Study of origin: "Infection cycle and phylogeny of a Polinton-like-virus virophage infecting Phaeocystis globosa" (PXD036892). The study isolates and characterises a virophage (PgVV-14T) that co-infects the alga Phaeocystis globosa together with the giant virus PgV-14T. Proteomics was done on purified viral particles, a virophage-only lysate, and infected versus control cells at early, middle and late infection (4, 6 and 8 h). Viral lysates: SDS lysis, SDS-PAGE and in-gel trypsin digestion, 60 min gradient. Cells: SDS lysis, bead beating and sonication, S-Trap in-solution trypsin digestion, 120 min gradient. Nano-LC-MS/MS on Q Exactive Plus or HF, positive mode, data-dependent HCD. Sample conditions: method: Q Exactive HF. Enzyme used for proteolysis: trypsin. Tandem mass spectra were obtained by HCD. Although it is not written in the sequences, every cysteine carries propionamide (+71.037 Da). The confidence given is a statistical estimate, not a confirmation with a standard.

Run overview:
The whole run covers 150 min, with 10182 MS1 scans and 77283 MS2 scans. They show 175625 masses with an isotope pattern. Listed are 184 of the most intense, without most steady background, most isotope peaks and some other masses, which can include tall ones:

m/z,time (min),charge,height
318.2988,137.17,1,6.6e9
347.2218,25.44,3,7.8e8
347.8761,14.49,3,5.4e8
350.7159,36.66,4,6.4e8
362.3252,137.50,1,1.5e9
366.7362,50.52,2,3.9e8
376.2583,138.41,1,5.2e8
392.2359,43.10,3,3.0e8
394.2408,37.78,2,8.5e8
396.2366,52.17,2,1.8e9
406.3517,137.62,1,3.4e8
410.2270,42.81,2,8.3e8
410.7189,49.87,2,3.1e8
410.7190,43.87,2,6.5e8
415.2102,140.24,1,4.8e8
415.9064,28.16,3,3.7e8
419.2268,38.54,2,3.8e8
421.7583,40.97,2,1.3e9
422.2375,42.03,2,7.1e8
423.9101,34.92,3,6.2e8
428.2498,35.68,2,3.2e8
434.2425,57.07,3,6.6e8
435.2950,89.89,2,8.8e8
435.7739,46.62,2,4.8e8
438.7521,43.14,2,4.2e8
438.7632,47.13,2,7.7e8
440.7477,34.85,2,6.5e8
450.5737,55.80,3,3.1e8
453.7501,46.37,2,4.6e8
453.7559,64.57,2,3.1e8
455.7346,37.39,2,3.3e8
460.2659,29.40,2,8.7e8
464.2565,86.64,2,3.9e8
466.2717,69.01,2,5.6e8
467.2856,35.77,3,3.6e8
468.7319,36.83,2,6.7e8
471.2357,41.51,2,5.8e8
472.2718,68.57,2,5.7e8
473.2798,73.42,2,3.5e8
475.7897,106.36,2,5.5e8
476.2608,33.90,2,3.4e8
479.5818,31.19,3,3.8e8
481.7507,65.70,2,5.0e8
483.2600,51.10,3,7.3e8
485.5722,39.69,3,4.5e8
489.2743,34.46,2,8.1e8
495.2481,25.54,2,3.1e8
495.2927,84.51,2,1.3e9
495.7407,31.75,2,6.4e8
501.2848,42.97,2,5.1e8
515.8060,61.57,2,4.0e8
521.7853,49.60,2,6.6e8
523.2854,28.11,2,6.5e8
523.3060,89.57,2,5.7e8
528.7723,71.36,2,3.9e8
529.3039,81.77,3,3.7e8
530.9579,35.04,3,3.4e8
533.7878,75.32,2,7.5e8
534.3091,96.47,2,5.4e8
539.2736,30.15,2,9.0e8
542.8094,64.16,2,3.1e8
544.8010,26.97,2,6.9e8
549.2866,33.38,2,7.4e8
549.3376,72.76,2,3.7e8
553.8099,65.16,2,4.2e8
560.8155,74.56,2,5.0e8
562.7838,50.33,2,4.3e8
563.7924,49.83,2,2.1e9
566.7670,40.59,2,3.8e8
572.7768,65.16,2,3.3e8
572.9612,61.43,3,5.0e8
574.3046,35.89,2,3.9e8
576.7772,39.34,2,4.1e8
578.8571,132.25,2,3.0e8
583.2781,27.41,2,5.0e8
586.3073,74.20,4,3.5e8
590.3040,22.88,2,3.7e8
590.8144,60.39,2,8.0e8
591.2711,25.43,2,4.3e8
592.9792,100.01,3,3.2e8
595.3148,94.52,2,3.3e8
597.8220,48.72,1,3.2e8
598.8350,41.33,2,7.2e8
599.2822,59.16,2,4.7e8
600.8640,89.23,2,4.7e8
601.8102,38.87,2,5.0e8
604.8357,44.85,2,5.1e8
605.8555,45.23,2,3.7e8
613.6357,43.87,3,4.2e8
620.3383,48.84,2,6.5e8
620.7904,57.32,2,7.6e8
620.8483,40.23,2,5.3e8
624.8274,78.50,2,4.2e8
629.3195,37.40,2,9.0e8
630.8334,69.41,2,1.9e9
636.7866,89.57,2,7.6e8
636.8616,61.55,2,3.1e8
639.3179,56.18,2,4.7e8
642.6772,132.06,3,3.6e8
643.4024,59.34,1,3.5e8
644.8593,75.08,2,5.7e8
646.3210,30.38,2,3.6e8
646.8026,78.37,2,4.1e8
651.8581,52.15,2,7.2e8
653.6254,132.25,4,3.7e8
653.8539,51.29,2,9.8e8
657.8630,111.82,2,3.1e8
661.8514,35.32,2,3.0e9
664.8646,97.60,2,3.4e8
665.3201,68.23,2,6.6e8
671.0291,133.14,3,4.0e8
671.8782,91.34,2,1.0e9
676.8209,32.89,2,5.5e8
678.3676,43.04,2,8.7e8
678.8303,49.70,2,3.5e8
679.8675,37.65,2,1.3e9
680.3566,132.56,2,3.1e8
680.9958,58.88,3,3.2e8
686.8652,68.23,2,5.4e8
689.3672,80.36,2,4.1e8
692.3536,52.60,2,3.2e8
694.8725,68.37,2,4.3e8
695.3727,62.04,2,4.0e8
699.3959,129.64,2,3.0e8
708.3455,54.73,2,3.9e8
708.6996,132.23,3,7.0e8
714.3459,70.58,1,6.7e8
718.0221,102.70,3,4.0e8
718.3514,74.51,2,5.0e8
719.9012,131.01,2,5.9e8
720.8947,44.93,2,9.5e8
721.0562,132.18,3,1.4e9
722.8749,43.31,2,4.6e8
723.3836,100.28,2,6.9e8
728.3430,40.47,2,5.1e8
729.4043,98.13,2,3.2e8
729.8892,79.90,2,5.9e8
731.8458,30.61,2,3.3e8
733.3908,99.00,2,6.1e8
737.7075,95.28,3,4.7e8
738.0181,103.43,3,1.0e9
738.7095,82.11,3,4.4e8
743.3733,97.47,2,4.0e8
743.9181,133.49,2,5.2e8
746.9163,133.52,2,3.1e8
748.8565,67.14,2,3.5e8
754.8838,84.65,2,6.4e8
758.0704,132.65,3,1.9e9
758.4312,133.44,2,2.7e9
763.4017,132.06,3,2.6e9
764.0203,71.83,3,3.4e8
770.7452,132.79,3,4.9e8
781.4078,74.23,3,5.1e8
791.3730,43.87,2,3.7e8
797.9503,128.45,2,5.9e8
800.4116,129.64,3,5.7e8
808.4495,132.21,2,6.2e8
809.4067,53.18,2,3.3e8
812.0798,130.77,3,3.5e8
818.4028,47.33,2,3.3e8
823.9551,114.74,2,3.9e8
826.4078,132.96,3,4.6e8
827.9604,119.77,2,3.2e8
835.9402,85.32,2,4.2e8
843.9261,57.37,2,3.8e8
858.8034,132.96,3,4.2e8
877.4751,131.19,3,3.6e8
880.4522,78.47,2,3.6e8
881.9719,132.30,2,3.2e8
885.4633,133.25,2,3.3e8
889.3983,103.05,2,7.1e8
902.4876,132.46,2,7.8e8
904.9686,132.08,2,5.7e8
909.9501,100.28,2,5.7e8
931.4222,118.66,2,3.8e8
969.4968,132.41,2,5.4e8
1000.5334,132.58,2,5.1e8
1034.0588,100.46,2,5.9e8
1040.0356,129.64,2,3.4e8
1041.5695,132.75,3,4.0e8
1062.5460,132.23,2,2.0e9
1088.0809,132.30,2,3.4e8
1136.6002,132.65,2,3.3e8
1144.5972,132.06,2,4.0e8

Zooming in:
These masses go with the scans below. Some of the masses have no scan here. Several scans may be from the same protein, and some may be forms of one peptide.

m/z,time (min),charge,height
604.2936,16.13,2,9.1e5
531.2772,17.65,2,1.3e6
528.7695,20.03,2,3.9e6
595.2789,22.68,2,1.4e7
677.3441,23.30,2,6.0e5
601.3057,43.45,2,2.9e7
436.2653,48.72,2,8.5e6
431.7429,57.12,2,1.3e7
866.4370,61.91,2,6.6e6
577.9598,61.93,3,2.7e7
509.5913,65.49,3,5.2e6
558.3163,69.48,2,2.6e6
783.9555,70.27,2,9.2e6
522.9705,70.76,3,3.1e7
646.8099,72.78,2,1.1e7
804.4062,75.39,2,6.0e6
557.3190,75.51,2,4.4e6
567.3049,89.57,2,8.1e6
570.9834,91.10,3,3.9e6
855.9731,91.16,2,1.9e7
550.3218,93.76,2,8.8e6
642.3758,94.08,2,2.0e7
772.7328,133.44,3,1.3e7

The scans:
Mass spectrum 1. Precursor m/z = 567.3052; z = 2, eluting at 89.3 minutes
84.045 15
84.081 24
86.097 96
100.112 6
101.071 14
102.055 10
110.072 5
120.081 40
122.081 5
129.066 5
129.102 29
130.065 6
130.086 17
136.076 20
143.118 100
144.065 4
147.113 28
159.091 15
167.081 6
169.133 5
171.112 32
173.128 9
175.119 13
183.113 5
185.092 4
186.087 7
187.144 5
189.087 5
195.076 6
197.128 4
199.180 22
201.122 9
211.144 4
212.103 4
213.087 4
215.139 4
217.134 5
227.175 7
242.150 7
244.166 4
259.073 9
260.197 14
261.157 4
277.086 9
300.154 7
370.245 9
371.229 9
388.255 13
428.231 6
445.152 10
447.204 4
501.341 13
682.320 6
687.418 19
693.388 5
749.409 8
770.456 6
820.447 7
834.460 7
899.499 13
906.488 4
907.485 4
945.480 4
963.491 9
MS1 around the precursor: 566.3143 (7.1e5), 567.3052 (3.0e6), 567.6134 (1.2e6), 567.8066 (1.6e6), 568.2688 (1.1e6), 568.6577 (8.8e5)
Best candidate: AVEM[+15.9949]WLQIK
Estimated probability: 0.99
Source protein: Proteasome activator PA28 C-terminal domain-containing protein (PANT1444_LOCUS1360, A0A7S0DXZ5, Phaeocystis antarctica)
Peak labels: E-18 immonium 84.05, K-17 immonium 84.08, L/I immonium 86.10, Q immonium 101.07, E immonium 102.06, y1-18 129.10, y1-17 130.09, a2 143.12, y1 147.11, W immonium 159.09, b2 171.11, internal LQ 242.15, internal EM[+15.9949]-18 259.07, y2 260.20, internal EM[+15.9949] 277.09, b3 300.15, y3-18 370.25, y3-17 371.23, y3 388.26, internal WLQ 428.23, internal M[+15.9949]WL 447.20, y4 501.34, y5 687.42, y6-64 770.46, y6 834.46, y7-64 899.50, y7-18 945.48, y7 963.49

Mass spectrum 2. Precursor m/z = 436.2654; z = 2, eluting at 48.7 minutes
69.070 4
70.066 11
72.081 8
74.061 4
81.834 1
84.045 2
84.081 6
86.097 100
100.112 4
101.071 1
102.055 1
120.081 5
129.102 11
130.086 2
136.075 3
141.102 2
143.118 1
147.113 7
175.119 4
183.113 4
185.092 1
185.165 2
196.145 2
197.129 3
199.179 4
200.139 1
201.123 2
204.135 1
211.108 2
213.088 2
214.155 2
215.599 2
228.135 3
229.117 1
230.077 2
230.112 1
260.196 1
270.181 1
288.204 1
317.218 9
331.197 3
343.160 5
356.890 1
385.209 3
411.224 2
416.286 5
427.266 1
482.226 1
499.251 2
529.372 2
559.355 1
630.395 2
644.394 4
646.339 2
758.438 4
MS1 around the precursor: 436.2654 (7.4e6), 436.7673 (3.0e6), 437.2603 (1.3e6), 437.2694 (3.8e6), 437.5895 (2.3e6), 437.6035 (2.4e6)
Best candidate: INDLVGIK
Estimated probability: 0.99
Source protein: AAA+ ATPase domain-containing protein (PANT1444_LOCUS8065, A0A7S0EFJ1, Phaeocystis antarctica)
Peak labels: V immonium 72.08, K-17 immonium 84.08, L/I immonium 86.10, y1-18 129.10, y1-17 130.09, y1 147.11, a2 200.14, internal DL-28 201.12, b2-17 211.11, b2 228.14, internal DL 229.12, internal ND 230.08, y2 260.20, internal LVG 270.18, y3 317.22, b3 343.16, internal DLVG 385.21, y4 416.29, p-18^2 427.27, y5 529.37, y6 644.39, y7 758.44

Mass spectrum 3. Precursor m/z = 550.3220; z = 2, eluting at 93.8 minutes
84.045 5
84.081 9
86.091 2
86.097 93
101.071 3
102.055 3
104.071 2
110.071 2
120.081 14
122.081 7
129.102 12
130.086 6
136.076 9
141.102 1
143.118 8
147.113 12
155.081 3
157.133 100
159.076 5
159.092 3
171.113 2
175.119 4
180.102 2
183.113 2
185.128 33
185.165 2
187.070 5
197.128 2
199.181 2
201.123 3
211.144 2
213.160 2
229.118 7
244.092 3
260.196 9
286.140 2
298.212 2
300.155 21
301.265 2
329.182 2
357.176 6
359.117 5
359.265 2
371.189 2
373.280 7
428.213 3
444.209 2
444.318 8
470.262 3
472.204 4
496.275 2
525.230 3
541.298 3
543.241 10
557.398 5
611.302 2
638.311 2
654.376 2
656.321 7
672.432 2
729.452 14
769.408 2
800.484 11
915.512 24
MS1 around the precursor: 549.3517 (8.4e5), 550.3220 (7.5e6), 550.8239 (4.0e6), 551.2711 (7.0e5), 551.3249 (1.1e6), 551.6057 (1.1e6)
Best candidate: ALDAGDIALLK
Estimated probability: 0.99
Source protein: AAA+ ATPase domain-containing protein (PANT1444_LOCUS8065, A0A7S0EFJ1, Phaeocystis antarctica)
Peak labels: K-17 immonium 84.08, L/I immonium 86.10, y1-18 129.10, y1-17 130.09, y1 147.11, a2 157.13, internal DA-28 159.08, b2 185.13, internal DA 187.07, internal LD-28 201.12, internal LD 229.12, internal DAG 244.09, y2 260.20, internal GDI 286.14, internal IAL 298.21, b3 300.16, internal LDAG 357.18, internal DAGD 359.12, b4 371.19, y3 373.28, b5 428.21, y4 444.32, b6-18 525.23, b6 543.24, y5 557.40, b7-18 638.31, b7 656.32, y6 672.43, y7 729.45, y8 800.48, y9 915.51

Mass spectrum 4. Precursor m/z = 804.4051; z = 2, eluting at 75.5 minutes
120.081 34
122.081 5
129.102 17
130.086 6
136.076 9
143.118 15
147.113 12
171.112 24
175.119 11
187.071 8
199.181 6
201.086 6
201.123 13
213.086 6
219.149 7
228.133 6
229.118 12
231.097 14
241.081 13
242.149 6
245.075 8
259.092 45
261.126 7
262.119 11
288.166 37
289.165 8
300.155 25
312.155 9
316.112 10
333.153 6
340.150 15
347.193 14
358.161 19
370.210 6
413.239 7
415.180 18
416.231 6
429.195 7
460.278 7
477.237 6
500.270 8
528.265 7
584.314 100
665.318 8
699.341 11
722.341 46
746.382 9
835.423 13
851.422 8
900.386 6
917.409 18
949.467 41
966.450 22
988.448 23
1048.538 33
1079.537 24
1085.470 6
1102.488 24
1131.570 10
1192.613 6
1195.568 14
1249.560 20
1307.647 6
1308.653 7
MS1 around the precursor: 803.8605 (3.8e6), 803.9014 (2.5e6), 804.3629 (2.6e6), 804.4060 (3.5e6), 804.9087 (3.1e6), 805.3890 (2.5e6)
Best candidate: GEILM[+15.9949]VNIGSTSTGGR
Estimated probability: 0.99
Source protein: protein-synthesizing GTPase (PANT1444_LOCUS15271, A0A7S0EZC6, Phaeocystis antarctica)
Peak labels: y1 175.12, b2 187.07, b3 300.16, b4 413.24, y5 477.24, y7 665.32, y8 722.34, y9 835.42, y10 949.47, y11 1048.54, b11 1131.57, y12 1195.57, y13 1308.65

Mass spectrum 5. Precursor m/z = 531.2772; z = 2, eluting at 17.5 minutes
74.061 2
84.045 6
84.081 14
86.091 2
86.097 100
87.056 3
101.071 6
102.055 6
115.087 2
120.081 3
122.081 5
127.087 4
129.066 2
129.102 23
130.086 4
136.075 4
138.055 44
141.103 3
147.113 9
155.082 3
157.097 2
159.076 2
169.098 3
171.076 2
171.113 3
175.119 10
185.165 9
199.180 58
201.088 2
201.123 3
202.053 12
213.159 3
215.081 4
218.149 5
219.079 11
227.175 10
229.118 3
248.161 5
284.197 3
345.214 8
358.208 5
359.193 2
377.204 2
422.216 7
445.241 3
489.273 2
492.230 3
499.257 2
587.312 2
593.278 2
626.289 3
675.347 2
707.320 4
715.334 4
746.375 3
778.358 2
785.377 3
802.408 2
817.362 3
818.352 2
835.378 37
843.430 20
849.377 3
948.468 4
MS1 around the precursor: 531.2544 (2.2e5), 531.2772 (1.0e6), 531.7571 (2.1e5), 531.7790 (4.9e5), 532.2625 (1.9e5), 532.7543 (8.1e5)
Best candidate: IIGANTDETK
Estimated probability: 0.99
Source protein: AAA+ ATPase domain-containing protein (PANT1444_LOCUS8065, A0A7S0EFJ1, Phaeocystis antarctica)
Peak labels: T immonium 74.06, E-18 immonium 84.05, K-17 immonium 84.08, L/I immonium 86.10, N immonium 87.06, internal GA-28 101.07, E immonium 102.06, internal GA 129.07, y1-18 129.10, y1-17 130.09, y1 147.11, internal IG 171.11, a2 199.18, b2 227.18, y2 248.16, b3 284.20, y3-18 359.19, y3 377.20, y4 492.23, y5 593.28, y6 707.32, y7 778.36, y8-18 817.36, y8-17 818.35, y8 835.38, y9 948.47

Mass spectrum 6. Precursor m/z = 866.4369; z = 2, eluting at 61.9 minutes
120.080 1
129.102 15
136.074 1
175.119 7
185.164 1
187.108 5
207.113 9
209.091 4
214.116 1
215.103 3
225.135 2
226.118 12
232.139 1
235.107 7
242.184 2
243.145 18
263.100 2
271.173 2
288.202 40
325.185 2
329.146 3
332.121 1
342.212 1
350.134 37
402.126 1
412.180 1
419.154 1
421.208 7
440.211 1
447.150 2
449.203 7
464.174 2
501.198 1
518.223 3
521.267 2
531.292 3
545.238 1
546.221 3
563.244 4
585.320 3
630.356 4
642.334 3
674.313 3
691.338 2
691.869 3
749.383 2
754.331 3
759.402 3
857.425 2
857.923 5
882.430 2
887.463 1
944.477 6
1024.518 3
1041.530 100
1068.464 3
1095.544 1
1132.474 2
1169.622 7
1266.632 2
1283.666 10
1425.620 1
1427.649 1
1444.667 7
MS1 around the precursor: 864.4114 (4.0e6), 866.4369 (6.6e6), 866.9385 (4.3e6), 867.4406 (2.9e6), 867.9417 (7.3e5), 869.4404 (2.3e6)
Best candidate: SFDVNKPGQEVQDLR
Estimated probability: 0.99
Source protein: protein-synthesizing GTPase (PANT1444_LOCUS15271, A0A7S0EZC6, Phaeocystis antarctica)
Peak labels: F immonium 120.08, y1 175.12, internal DV-28 187.11, a2 207.11, internal VN 214.12, internal DV 215.10, b2 235.11, internal NK 243.15, internal FD 263.10, y2-17 271.17, y2 288.20, internal DVN 329.15, b3-18 332.12, internal VNK 342.21, b3 350.13, internal PGQE 412.18, a4 421.21, b4 449.20, y9^2 521.27, y4 531.29, b5-18 545.24, b5-17 546.22, b5 563.24, y10^2 585.32, y5 630.36, y11^2 642.33, b6-17 674.31, b6 691.34, y12^2 691.87, y13^2 749.38, y6 759.40, p-18^2 857.43, p-17^2 857.92, y7 887.46, y8 944.48, y9 1041.53, y10 1169.62, y11-17 1266.63, y11 1283.67, b13-17 1427.65, b13 1444.67

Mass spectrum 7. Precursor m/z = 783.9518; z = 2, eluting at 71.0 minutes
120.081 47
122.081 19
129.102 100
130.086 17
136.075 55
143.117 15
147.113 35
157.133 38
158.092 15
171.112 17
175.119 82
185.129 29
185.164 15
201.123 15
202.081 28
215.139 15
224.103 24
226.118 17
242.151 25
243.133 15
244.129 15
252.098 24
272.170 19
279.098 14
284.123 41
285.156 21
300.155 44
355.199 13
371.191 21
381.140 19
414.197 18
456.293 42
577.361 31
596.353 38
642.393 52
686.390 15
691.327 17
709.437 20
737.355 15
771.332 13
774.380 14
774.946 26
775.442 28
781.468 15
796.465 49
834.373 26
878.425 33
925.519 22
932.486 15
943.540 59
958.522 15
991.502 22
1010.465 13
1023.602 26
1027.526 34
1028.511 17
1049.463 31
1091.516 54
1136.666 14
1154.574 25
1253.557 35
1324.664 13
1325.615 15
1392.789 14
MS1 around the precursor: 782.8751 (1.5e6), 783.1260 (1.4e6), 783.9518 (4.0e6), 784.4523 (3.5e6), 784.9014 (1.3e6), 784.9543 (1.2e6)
Best candidate: VGQEIEIRPGIISR
Estimated probability: 0.90
Source protein: protein-synthesizing GTPase (PANT1444_LOCUS15271, A0A7S0EZC6, Phaeocystis antarctica)
Peak labels: a2 129.10, y1-17 158.09, y1 175.12, b3 285.16, internal QEI 371.19, b4 414.20, y8^2 456.29, y10^2 577.36, y6 642.39, p-18^2 774.95, p-17^2 775.44, y7-17 781.47, b8 925.52, y9-17 1023.60, y10-17 1136.67, b13 1392.79

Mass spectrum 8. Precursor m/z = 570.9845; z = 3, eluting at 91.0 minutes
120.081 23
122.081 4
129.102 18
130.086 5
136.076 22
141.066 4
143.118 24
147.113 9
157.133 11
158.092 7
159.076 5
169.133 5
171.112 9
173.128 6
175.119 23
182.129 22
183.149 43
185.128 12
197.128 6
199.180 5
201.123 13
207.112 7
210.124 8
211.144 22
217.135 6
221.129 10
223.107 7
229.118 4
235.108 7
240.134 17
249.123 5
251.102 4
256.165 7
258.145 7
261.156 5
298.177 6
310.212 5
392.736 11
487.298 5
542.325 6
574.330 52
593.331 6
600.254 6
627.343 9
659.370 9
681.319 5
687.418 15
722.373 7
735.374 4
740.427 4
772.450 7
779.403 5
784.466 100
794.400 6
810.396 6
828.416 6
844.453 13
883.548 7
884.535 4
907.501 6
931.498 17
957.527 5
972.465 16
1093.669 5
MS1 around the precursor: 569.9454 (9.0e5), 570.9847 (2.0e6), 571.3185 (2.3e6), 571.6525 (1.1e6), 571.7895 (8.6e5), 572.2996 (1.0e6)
Best candidate: GTVADSSPIVPISAQLR
Estimated probability: 0.99
Source protein: protein-synthesizing GTPase (PANT1444_LOCUS15271, A0A7S0EZC6, Phaeocystis antarctica)
Peak labels: b2-18 141.07, y1-17 158.09, b2 159.08, y1 175.12, b3-18 240.13, b3 258.15, internal SPI 298.18, internal PIV 310.21, y7^2 392.74, y4 487.30, y5 574.33, y6 687.42, y7 784.47, b9-18 810.40, b9 828.42, y10 1093.67

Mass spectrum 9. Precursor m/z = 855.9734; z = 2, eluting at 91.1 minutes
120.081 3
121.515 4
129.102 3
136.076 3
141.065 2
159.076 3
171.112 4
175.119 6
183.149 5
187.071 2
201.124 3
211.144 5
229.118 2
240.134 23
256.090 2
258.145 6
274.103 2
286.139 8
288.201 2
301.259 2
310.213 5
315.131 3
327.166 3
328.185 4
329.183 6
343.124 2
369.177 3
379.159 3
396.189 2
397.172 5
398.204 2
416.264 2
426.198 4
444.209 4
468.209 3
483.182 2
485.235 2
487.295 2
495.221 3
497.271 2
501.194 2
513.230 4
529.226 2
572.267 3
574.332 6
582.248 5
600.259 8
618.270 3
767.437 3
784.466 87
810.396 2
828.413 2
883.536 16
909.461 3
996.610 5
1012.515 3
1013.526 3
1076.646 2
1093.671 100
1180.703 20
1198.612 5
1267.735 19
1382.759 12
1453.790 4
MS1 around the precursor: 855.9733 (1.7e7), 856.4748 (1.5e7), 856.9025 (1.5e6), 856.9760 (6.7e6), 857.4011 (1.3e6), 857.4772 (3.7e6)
The same neutral mass as scan 8, in a different charge state and at about the same time. Recurring here: that scan's b2, b3, b9, y1, y4, y5, y7 and y10.
Best candidate: GTVADSSPIVPISAQLR
Estimated probability: 0.99
Source protein: protein-synthesizing GTPase (PANT1444_LOCUS15271, A0A7S0EZC6, Phaeocystis antarctica)
Peak labels: b2-18 141.07, b2 159.08, internal VA 171.11, y1 175.12, internal PI-28 183.15, internal AD 187.07, internal TV 201.12, internal PI 211.14, b3-18 240.13, internal ADS-18 256.09, b3 258.15, internal ADS 274.10, internal VAD 286.14, y2 288.20, internal PIV 310.21, b4 329.18, y3 416.26, b5-18 426.20, b5 444.21, y4 487.30, internal PISAQ 497.27, b6-18 513.23, y5 574.33, b7-18 600.26, b7 618.27, y7-17 767.44, y7 784.47, b9-18 810.40, b9 828.41, y8 883.54, b10-18 909.46, y9 996.61, y10-17 1076.65, y10 1093.67, y11 1180.70, y12 1267.74, y13 1382.76, y14 1453.79

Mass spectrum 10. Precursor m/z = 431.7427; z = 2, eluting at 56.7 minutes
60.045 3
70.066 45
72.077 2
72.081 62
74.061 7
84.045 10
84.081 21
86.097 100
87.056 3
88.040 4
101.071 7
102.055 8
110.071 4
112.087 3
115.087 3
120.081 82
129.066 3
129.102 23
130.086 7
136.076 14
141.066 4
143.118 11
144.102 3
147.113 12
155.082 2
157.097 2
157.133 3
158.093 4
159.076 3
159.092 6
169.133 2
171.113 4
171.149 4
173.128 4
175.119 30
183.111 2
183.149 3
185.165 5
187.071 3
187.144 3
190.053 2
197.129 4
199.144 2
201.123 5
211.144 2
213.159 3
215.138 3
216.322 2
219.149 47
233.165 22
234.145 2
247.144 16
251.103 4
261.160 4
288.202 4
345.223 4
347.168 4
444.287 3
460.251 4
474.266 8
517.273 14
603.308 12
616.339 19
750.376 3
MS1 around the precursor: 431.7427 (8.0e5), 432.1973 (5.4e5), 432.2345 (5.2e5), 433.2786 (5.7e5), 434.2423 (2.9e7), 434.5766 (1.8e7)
Best candidate: FVVGLGDR
Estimated probability: 0.95
Source protein: AAA+ ATPase domain-containing protein (PANT1444_LOCUS8065, A0A7S0EFJ1, Phaeocystis antarctica)
Peak labels: V immonium 72.08, L/I immonium 86.10, D immonium 88.04, R-17 immonium 112.09, F immonium 120.08, internal VG-28 129.10, internal GL-28 143.12, internal VG 157.10, y1-17 158.09, internal GL 171.11, internal VV-28 171.15, y1 175.12, internal VV 199.14, a2 219.15, b2 247.14, y3 347.17, y4 460.25, y5 517.27, y6 616.34

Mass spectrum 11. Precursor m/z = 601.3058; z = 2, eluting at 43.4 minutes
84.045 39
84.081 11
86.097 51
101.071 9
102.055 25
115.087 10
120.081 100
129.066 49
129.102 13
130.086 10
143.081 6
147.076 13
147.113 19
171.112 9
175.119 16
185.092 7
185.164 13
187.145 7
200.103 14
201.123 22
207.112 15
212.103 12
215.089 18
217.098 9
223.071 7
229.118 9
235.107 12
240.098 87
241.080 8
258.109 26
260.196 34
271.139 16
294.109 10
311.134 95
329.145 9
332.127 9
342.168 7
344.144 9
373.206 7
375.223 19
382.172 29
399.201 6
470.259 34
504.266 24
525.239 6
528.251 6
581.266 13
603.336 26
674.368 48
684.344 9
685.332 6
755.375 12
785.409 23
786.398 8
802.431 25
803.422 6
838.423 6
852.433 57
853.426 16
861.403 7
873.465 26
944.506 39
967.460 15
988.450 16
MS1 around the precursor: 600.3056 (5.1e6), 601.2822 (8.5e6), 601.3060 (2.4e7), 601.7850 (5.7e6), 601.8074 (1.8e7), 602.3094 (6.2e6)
Best candidate: EQAAQAVEDLK
Estimated probability: 0.99
Source protein: Proteasome activator PA28 C-terminal domain-containing protein (PANT1444_LOCUS1360, A0A7S0DXZ5, Phaeocystis antarctica)
Peak labels: E-18 immonium 84.05, K-17 immonium 84.08, L/I immonium 86.10, Q immonium 101.07, a1 102.06, internal AA-28 115.09, y1-18 129.10, y1-17 130.09, internal AA 143.08, y1 147.11, internal AV 171.11, internal QA 200.10, internal VE-28 201.12, internal VE 229.12, b2-18 240.10, b2-17 241.08, b2 258.11, y2 260.20, internal QAA 271.14, b3-18 311.13, b3 329.15, internal VED 344.14, y3 375.22, b4-18 382.17, internal QAAQ 399.20, y4 504.27, b6-18 581.27, y5 603.34, y6 674.37, y7-17 785.41, y7 802.43, y8 873.47, y9 944.51

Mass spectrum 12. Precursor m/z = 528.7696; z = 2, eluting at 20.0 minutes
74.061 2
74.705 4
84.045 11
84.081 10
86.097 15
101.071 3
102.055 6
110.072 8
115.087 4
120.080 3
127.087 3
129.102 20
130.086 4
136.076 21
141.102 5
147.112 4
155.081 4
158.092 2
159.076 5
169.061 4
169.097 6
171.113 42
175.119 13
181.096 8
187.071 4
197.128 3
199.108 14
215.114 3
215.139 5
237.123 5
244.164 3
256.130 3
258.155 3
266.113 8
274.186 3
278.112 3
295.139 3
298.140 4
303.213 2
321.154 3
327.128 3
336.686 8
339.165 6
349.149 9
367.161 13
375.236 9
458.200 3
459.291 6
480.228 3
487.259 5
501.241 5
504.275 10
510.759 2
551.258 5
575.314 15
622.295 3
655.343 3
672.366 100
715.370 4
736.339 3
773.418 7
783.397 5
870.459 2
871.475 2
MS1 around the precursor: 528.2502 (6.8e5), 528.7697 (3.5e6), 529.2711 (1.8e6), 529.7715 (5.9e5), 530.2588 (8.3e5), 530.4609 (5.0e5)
Best candidate: EGPTPAETVR
Estimated probability: 0.99
Source protein: DUF7788 domain-containing protein (PANT1444_LOCUS3489, A0A7S0E7H7, Phaeocystis antarctica)
Peak labels: T immonium 74.06, E-18 immonium 84.05, a1 102.06, internal GP-28 127.09, internal PA-28 141.10, internal GP 155.08, y1-17 158.09, a2 159.08, b2-18 169.06, internal PA 169.10, internal PT-28 171.11, y1 175.12, internal PT-18 181.10, b2 187.07, internal PT 199.11, a3 256.13, b3-18 266.11, y2 274.19, internal PAE 298.14, y6^2 336.69, b4-18 367.16, y3 375.24, y4 504.28, y5 575.31, y6-17 655.34, y6 672.37, y7 773.42, y8 870.46

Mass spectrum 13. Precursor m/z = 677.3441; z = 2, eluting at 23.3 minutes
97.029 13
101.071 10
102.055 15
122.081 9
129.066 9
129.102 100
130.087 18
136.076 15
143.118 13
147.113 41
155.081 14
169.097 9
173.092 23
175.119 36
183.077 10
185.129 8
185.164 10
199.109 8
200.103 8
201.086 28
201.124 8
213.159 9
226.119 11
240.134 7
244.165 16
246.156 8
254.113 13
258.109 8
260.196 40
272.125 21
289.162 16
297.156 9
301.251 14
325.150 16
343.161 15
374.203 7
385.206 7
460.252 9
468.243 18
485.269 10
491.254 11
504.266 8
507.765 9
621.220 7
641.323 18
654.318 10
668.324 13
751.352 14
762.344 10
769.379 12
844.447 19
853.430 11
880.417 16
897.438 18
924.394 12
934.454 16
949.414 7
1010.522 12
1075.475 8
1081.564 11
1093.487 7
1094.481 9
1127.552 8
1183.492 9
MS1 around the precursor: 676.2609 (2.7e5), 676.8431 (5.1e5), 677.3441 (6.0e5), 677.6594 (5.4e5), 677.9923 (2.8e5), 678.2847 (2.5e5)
Best candidate: EAAALQQHEDIK with an M+1 precursor
Estimated probability: 0.99
Source protein: protein-synthesizing GTPase (PANT1444_LOCUS15271, A0A7S0EZC6, Phaeocystis antarctica)
Peak labels: Q immonium 101.07, a1 102.06, y1-18 129.10, y1-17 130.09, y1 147.11, a2 173.09, b2-18 183.08, b2 201.09, b3-18 254.11, y2 260.20, b3 272.13, b4-18 325.15, b4 343.16, y4 504.27, y5 641.32, p-17^2 668.32, y6 769.38, y7-17 880.42, y7 897.44, y8 1010.52, b10-18 1075.48, y9 1081.56, b10 1093.49, b10+i 1094.48

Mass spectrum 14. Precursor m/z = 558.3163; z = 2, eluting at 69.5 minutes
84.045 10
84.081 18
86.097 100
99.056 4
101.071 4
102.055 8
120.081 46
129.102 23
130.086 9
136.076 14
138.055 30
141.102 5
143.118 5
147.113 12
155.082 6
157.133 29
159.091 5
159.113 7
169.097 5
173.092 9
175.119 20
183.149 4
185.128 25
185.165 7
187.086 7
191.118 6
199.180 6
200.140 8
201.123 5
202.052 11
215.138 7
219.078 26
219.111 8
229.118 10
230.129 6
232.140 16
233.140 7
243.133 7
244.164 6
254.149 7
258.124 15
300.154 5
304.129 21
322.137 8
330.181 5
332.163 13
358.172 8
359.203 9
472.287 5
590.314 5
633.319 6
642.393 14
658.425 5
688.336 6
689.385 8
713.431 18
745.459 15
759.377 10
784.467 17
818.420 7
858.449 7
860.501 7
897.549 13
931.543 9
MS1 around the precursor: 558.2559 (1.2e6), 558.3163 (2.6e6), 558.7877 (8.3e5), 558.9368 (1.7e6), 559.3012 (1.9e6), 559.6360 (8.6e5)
Best candidate: AM[+15.9949]LAAGLLPSR
Estimated probability: 0.99
Source protein: Adenylate kinase (PANT1444_LOCUS5365, A0A7S0HBX5, Phaeocystis antarctica)
Peak labels: L/I immonium 86.10, b2-64 155.08, y1 175.12, b2 219.08, b3 332.16, y3 359.20, y4 472.29, y6 642.39, y7 713.43, y8 784.47, y9 897.55

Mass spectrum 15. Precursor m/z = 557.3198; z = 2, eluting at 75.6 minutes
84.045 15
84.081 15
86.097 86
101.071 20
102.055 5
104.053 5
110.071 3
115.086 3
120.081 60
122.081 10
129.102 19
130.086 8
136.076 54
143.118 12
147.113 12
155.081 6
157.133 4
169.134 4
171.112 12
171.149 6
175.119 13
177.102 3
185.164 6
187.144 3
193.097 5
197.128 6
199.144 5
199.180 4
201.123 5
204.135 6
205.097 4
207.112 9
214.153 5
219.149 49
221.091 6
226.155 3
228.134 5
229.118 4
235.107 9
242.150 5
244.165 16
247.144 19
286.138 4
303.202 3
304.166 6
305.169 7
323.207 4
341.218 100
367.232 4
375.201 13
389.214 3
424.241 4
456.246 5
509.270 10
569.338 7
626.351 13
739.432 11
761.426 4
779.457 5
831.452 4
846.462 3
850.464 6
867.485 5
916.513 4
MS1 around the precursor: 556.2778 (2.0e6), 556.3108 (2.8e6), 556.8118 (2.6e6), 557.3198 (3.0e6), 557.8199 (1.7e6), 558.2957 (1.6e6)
Best candidate: FVQLGIDPPK
Estimated probability: 0.99
Source protein: AAA+ ATPase domain-containing protein (PANT1444_LOCUS8065, A0A7S0EFJ1, Phaeocystis antarctica)
Peak labels: Q-17 immonium 84.05, K-17 immonium 84.08, L/I immonium 86.10, Q immonium 101.07, F immonium 120.08, y1-18 129.10, y1-17 130.09, internal LG-28 143.12, y1 147.11, internal LG 171.11, internal ID-28 201.12, internal QL-28 214.15, a2 219.15, y2-18 226.16, internal VQ 228.13, internal ID 229.12, internal QL 242.15, y2 244.17, b2 247.14, internal GID 286.14, y6-17^2 305.17, y3-18 323.21, y3 341.22, b3 375.20, y4 456.25, y6 626.35, y7 739.43, y8-17 850.46, y8 867.49

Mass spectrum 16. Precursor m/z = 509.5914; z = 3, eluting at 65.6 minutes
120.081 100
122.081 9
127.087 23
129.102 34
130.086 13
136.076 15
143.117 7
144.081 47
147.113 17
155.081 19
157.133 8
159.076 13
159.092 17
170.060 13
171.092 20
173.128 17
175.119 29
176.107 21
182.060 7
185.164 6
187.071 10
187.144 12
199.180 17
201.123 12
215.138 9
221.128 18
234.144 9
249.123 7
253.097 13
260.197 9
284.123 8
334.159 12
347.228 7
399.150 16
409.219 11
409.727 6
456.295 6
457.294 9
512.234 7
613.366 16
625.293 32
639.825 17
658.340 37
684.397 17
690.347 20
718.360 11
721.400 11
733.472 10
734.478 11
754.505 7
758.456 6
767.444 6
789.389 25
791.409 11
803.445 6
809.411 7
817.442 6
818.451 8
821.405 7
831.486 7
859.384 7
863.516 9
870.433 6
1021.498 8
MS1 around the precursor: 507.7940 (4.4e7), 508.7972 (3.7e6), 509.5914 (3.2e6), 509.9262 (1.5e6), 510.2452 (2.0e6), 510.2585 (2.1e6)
Best candidate: FTTRPDALDTFSR
Estimated probability: 0.99
Source protein: Uncharacterized protein (PANT1444_LOCUS15140, A0A7S0HPP3, Phaeocystis antarctica)
Peak labels: F immonium 120.08, y1 175.12, a2 221.13, b2 249.12, internal PDA 284.12, y3 409.22, internal PDALD 512.23, y5 625.29, y11^2 639.83, y12^2 690.35, b7 789.39, y7-18 791.41, y7 809.41, y9 1021.50

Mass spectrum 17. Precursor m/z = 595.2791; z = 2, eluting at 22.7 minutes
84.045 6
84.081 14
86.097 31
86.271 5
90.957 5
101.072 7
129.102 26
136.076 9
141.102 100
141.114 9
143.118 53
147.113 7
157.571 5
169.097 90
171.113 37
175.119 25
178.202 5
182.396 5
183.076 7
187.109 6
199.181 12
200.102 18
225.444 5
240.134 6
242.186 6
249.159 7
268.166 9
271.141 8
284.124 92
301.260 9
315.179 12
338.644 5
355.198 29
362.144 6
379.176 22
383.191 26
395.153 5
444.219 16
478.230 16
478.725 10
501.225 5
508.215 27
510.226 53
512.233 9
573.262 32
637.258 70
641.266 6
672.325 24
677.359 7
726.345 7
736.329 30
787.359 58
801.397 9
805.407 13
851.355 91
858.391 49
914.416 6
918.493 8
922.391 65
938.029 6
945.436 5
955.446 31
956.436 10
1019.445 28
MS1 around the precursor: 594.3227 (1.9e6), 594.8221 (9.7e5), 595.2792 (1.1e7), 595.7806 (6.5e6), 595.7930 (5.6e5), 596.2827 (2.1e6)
Best candidate: VAPADVEEGM[+15.9949]R
Estimated probability: 0.99
Source protein: AAA+ ATPase domain-containing protein (PANT1444_LOCUS8065, A0A7S0EFJ1, Phaeocystis antarctica)
Peak labels: E-18 immonium 84.05, a2 143.12, b2 171.11, y1 175.12, internal APA 240.13, b3 268.17, internal PAD 284.12, y3-64 315.18, y3 379.18, internal PADV 383.19, y4-64 444.22, y9-64^2 478.23, y9-18^2 501.23, y4 508.22, y9^2 510.23, internal PADVE 512.23, y5-64 573.26, y5 637.26, y6 736.33, y7-64 787.36, y7 851.36, y8-64 858.39, y8 922.39, y9-64 955.45, y9 1019.45

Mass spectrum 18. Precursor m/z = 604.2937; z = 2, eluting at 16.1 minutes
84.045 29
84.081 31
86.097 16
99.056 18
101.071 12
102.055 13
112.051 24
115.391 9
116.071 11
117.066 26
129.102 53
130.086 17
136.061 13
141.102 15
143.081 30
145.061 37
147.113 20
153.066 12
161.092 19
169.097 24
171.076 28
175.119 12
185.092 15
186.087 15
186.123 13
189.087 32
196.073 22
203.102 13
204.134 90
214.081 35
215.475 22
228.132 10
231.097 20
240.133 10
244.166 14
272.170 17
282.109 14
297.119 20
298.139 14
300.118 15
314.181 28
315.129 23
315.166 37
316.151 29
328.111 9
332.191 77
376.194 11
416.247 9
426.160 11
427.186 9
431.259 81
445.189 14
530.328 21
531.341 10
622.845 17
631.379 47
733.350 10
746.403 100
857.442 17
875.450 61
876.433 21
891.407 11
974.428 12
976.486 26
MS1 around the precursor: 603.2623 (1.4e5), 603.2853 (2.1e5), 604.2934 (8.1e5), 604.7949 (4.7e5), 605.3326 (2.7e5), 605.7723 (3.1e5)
Best candidate: GSSTEDTVVQGK
Estimated probability: 0.99
Source protein: protein-synthesizing GTPase (PANT1444_LOCUS15271, A0A7S0EZC6, Phaeocystis antarctica)
Peak labels: E-18 immonium 84.05, K-17 immonium 84.08, Q immonium 101.07, E immonium 102.06, a2 117.07, y1-18 129.10, y1-17 130.09, b2 145.06, y1 147.11, internal ST-28 161.09, internal ST-18 171.08, internal QG 186.09, y2-18 186.12, internal ST 189.09, internal TE-28 203.10, y2 204.13, b3-18 214.08, internal VQ 228.13, internal TE 231.10, internal DTV-18 298.14, y3-18 314.18, b4-18 315.13, y3-17 315.17, internal DTV 316.15, y3 332.19, y4 431.26, internal EDTV 445.19, y5 530.33, y6 631.38, y7 746.40, y8-18 857.44, y8 875.45, y9 976.49

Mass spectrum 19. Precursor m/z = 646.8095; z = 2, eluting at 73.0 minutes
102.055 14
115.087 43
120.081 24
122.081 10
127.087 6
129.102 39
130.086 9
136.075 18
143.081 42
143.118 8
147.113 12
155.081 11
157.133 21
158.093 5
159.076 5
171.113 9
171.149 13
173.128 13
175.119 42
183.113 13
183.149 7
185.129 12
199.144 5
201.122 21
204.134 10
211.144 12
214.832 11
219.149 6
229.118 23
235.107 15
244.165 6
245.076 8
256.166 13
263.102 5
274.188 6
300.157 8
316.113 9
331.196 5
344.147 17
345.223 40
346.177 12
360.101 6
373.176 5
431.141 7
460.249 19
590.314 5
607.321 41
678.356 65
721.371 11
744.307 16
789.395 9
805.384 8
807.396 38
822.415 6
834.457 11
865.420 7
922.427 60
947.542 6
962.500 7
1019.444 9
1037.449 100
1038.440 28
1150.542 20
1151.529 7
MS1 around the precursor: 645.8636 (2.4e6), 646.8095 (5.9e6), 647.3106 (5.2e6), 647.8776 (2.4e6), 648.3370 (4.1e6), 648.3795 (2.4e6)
Best candidate: AALDDEAFDAVR
Estimated probability: 0.99
Source protein: DUF7788 domain-containing protein (PANT1444_LOCUS3489, A0A7S0E7H7, Phaeocystis antarctica)
Peak labels: E immonium 102.06, a2 115.09, F immonium 120.08, b2 143.08, internal AV-28 143.12, internal AL-28 157.13, y1-17 158.09, internal AV 171.11, y1 175.12, internal AL 185.13, internal LD-28 201.12, internal LD 229.12, internal FD-28 235.11, internal DE 245.08, b3 256.17, internal FD 263.10, y2 274.19, internal ALD 300.16, internal DEA 316.11, internal LDD 344.15, y3 345.22, internal DDE 360.10, internal DDEA 431.14, y4 460.25, y5 607.32, y6 678.36, y7-18 789.40, y7 807.40, y8 922.43, b10 1019.44, y9 1037.45, y10 1150.54

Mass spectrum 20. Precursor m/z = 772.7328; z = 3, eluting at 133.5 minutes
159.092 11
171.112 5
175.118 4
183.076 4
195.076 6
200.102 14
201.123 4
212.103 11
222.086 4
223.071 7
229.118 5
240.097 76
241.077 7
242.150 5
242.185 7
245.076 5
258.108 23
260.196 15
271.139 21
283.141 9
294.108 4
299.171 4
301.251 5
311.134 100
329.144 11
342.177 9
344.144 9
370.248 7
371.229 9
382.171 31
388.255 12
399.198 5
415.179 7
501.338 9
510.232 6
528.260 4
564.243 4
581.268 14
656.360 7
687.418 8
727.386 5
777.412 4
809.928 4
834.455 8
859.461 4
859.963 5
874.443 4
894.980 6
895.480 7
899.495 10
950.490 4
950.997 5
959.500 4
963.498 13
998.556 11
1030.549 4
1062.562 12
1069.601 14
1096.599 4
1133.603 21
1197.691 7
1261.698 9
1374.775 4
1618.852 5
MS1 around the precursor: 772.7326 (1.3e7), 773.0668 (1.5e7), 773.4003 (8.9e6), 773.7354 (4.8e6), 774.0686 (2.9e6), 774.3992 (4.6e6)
Compared with scan 1, the neutral mass is about 1182.58 Da heavier. The peaks in common include scan 1's y2, y3, y4, y5, y6 and y7.
Best candidate: EQAAQAVEDLKAVEM[+15.9949]WLQIK
Estimated probability: 0.99
Source protein: Proteasome activator PA28 C-terminal domain-containing protein (PANT1444_LOCUS1360, A0A7S0DXZ5, Phaeocystis antarctica)
Peak labels: W immonium 159.09, internal AV 171.11, internal QA 200.10, internal VE-28 201.12, internal VE 229.12, b2-18 240.10, internal LQ 242.15, y2-18 242.19, internal ED 245.08, b2 258.11, y2 260.20, internal QAA 271.14, internal QAV 299.17, b3-18 311.13, b3 329.14, internal AAQA 342.18, internal VED 344.14, y3-17 371.23, b4-18 382.17, y3 388.26, internal QAAQ 399.20, internal AVED 415.18, y4 501.34, b5-18 510.23, b6-18 581.27, y5 687.42, y13^2 809.93, y6 834.46, y14^2 859.46, y14^2+i 859.96, y15^2 894.98, y15^2+i 895.48, y7-64 899.50, y16-17^2 950.49, y16-17^2+i 951.00, y7 963.50, y8 1062.56, y9-64 1069.60, y9 1133.60, y10-64 1197.69, y10 1261.70, y11 1374.78, y13 1618.85

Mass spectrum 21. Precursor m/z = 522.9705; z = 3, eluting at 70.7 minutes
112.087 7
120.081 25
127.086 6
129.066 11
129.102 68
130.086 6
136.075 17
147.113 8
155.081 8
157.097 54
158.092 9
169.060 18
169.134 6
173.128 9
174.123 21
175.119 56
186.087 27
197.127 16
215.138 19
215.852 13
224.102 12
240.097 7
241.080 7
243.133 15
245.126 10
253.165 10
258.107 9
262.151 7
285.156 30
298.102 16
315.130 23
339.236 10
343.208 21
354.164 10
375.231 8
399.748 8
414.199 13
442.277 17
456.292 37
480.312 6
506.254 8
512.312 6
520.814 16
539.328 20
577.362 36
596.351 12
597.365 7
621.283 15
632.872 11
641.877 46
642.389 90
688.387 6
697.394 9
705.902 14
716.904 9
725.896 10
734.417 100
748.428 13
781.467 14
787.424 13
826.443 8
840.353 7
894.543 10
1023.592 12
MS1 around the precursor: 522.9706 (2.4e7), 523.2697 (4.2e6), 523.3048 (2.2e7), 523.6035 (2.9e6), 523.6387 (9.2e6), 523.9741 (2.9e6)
The same neutral mass as scan 7, at another charge and at about the same time. Recurring here: that scan's b3, b4, y1, y6, y8^2 and y10^2.
Best candidate: VGQEIEIRPGIISR
Estimated probability: 0.99
Source protein: protein-synthesizing GTPase (PANT1444_LOCUS15271, A0A7S0EZC6, Phaeocystis antarctica)
Peak labels: R-17 immonium 112.09, internal PG-28 127.09, a2 129.10, internal PG 155.08, b2 157.10, y1-17 158.09, y1 175.12, internal GQ 186.09, internal EI-28 215.14, internal QE-18 240.10, internal EI 243.13, y2-17 245.13, internal QE 258.11, y2 262.15, b3 285.16, internal GQE 315.13, y3 375.23, y7^2 399.75, b4 414.20, y8^2 456.29, y9^2 520.81, y10^2 577.36, y11-18^2 632.87, y11^2 641.88, y6 642.39, b13-17^2 688.39, y12-17^2 697.39, y12^2 705.90, y13-17^2 725.90, y13^2 734.42, y7-17 781.47, y8-17 894.54, y9-17 1023.59

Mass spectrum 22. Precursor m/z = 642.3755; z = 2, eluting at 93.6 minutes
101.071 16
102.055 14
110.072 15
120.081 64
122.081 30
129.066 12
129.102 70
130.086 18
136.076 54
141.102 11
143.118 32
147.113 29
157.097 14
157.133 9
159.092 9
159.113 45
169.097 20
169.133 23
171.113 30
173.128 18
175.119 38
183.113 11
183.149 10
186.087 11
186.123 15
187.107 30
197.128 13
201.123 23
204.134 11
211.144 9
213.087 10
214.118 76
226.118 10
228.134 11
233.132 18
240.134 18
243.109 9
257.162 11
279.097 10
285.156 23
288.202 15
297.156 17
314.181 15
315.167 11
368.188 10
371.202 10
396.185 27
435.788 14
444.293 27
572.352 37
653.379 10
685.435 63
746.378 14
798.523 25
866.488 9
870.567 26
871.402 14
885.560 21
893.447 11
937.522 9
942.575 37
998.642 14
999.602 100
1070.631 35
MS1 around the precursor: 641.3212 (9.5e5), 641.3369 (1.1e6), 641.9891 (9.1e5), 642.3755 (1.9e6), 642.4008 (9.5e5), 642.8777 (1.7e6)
Best candidate: GGVAGGSIIQGVLR
Estimated probability: 0.99
Source protein: protein-synthesizing GTPase (PANT1444_LOCUS15271, A0A7S0EZC6, Phaeocystis antarctica)
Peak labels: Q immonium 101.07, y1 175.12, internal AGG 186.09, a3 186.12, b3 214.12, internal GVA 228.13, a4 257.16, b4 285.16, y2 288.20, internal GGSI 315.17, y4 444.29, y5 572.35, y6 685.44, y7 798.52, y8 885.56, y9 942.58, y10 999.60, y11 1070.63

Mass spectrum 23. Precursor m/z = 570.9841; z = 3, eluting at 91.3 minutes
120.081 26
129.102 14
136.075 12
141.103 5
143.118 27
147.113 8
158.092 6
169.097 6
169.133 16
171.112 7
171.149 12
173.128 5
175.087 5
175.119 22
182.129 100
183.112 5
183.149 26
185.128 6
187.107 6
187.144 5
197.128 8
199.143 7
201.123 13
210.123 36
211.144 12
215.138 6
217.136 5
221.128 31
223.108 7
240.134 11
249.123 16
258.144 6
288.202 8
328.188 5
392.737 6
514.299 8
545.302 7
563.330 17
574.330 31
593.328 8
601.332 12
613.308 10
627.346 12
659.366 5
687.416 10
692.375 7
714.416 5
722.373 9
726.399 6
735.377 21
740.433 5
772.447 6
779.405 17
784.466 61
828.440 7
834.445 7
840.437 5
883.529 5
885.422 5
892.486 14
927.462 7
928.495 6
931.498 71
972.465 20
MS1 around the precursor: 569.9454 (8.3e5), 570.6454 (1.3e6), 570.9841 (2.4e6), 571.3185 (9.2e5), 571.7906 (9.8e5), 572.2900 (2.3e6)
Same precursor as scan 8 and at about the same time. Recurring here: scan 8's b3, y1, y5, y6, y7 and y7^2.
Best candidate: GTVADSSPIVPISAQLR
Estimated probability: 0.90
Source protein: protein-synthesizing GTPase (PANT1444_LOCUS15271, A0A7S0EZC6, Phaeocystis antarctica)
Peak labels: y1-17 158.09, y1 175.12, b3-18 240.13, b3 258.14, y2 288.20, y7^2 392.74, y5 574.33, y6 687.42, y7 784.47, y8 883.53

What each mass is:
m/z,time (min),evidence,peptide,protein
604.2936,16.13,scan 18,GSSTEDTVVQGK,protein-synthesizing GTPase (A0A7S0EZC6)
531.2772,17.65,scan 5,IIGANTDETK,AAA+ ATPase domain-containing protein (A0A7S0EFJ1)
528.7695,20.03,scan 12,EGPTPAETVR,DUF7788 domain-containing protein (A0A7S0E7H7)
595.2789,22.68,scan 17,VAPADVEEGM[+15.9949]R,AAA+ ATPase domain-containing protein (A0A7S0EFJ1)
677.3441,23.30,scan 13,EAAALQQHEDIK with an M+1 precursor,protein-synthesizing GTPase (A0A7S0EZC6)
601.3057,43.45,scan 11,EQAAQAVEDLK,Proteasome activator PA28 C-terminal domain-containing protein (A0A7S0DXZ5)
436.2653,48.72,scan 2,INDLVGIK,AAA+ ATPase domain-containing protein (A0A7S0EFJ1)
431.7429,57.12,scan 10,FVVGLGDR,AAA+ ATPase domain-containing protein (A0A7S0EFJ1)
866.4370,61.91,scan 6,SFDVNKPGQEVQDLR,protein-synthesizing GTPase (A0A7S0EZC6)
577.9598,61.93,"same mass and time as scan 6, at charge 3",SFDVNKPGQEVQDLR,protein-synthesizing GTPase (A0A7S0EZC6)
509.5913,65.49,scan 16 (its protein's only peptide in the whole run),FTTRPDALDTFSR,Uncharacterized protein (A0A7S0HPP3) (rests on one peptide)
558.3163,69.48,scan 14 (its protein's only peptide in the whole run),AM[+15.9949]LAAGLLPSR,Adenylate kinase (A0A7S0HBX5) (rests on one peptide)
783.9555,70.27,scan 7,VGQEIEIRPGIISR,protein-synthesizing GTPase (A0A7S0EZC6)
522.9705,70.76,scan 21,VGQEIEIRPGIISR,protein-synthesizing GTPase (A0A7S0EZC6)
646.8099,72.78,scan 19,AALDDEAFDAVR,DUF7788 domain-containing protein (A0A7S0E7H7)
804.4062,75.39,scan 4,GEILM[+15.9949]VNIGSTSTGGR,protein-synthesizing GTPase (A0A7S0EZC6)
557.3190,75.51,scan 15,FVQLGIDPPK,AAA+ ATPase domain-containing protein (A0A7S0EFJ1)
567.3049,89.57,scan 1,AVEM[+15.9949]WLQIK,Proteasome activator PA28 C-terminal domain-containing protein (A0A7S0DXZ5)
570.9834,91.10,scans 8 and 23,GTVADSSPIVPISAQLR,protein-synthesizing GTPase (A0A7S0EZC6)
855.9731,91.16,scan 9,GTVADSSPIVPISAQLR,protein-synthesizing GTPase (A0A7S0EZC6)
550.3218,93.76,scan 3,ALDAGDIALLK,AAA+ ATPase domain-containing protein (A0A7S0EFJ1)
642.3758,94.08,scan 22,GGVAGGSIIQGVLR,protein-synthesizing GTPase (A0A7S0EZC6)
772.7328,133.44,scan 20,EQAAQAVEDLKAVEM[+15.9949]WLQIK,Proteasome activator PA28 C-terminal domain-containing protein (A0A7S0DXZ5)

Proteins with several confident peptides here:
- Scans 1, 11 and 20: 3 peptides of Proteasome activator PA28 C-terminal domain-containing protein (PANT1444_LOCUS1360, A0A7S0DXZ5, Phaeocystis antarctica). These scans cover residues 83-102 of its 115 residues.
- Scans 2, 3, 5, 10, 15 and 17: 6 peptides of AAA+ ATPase domain-containing protein (PANT1444_LOCUS8065, A0A7S0EFJ1, Phaeocystis antarctica). These scans cover residues 20-30, 55-62, 97-106, 117-135 and 197-206 of its 306 residues.
- Scans 4, 6, 7, 8, 9, 13, 18, 21, 22 and 23: 7 peptides of protein-synthesizing GTPase (PANT1444_LOCUS15271, A0A7S0EZC6, Phaeocystis antarctica). These scans cover residues 132-143, 219-230, 235-251, 283-325 and 423-438 of its 492 residues.
- Scans 12 and 19: 2 peptides of DUF7788 domain-containing protein (PANT1444_LOCUS3489, A0A7S0E7H7, Phaeocystis antarctica). These scans cover residues 233-254 of its 301 residues.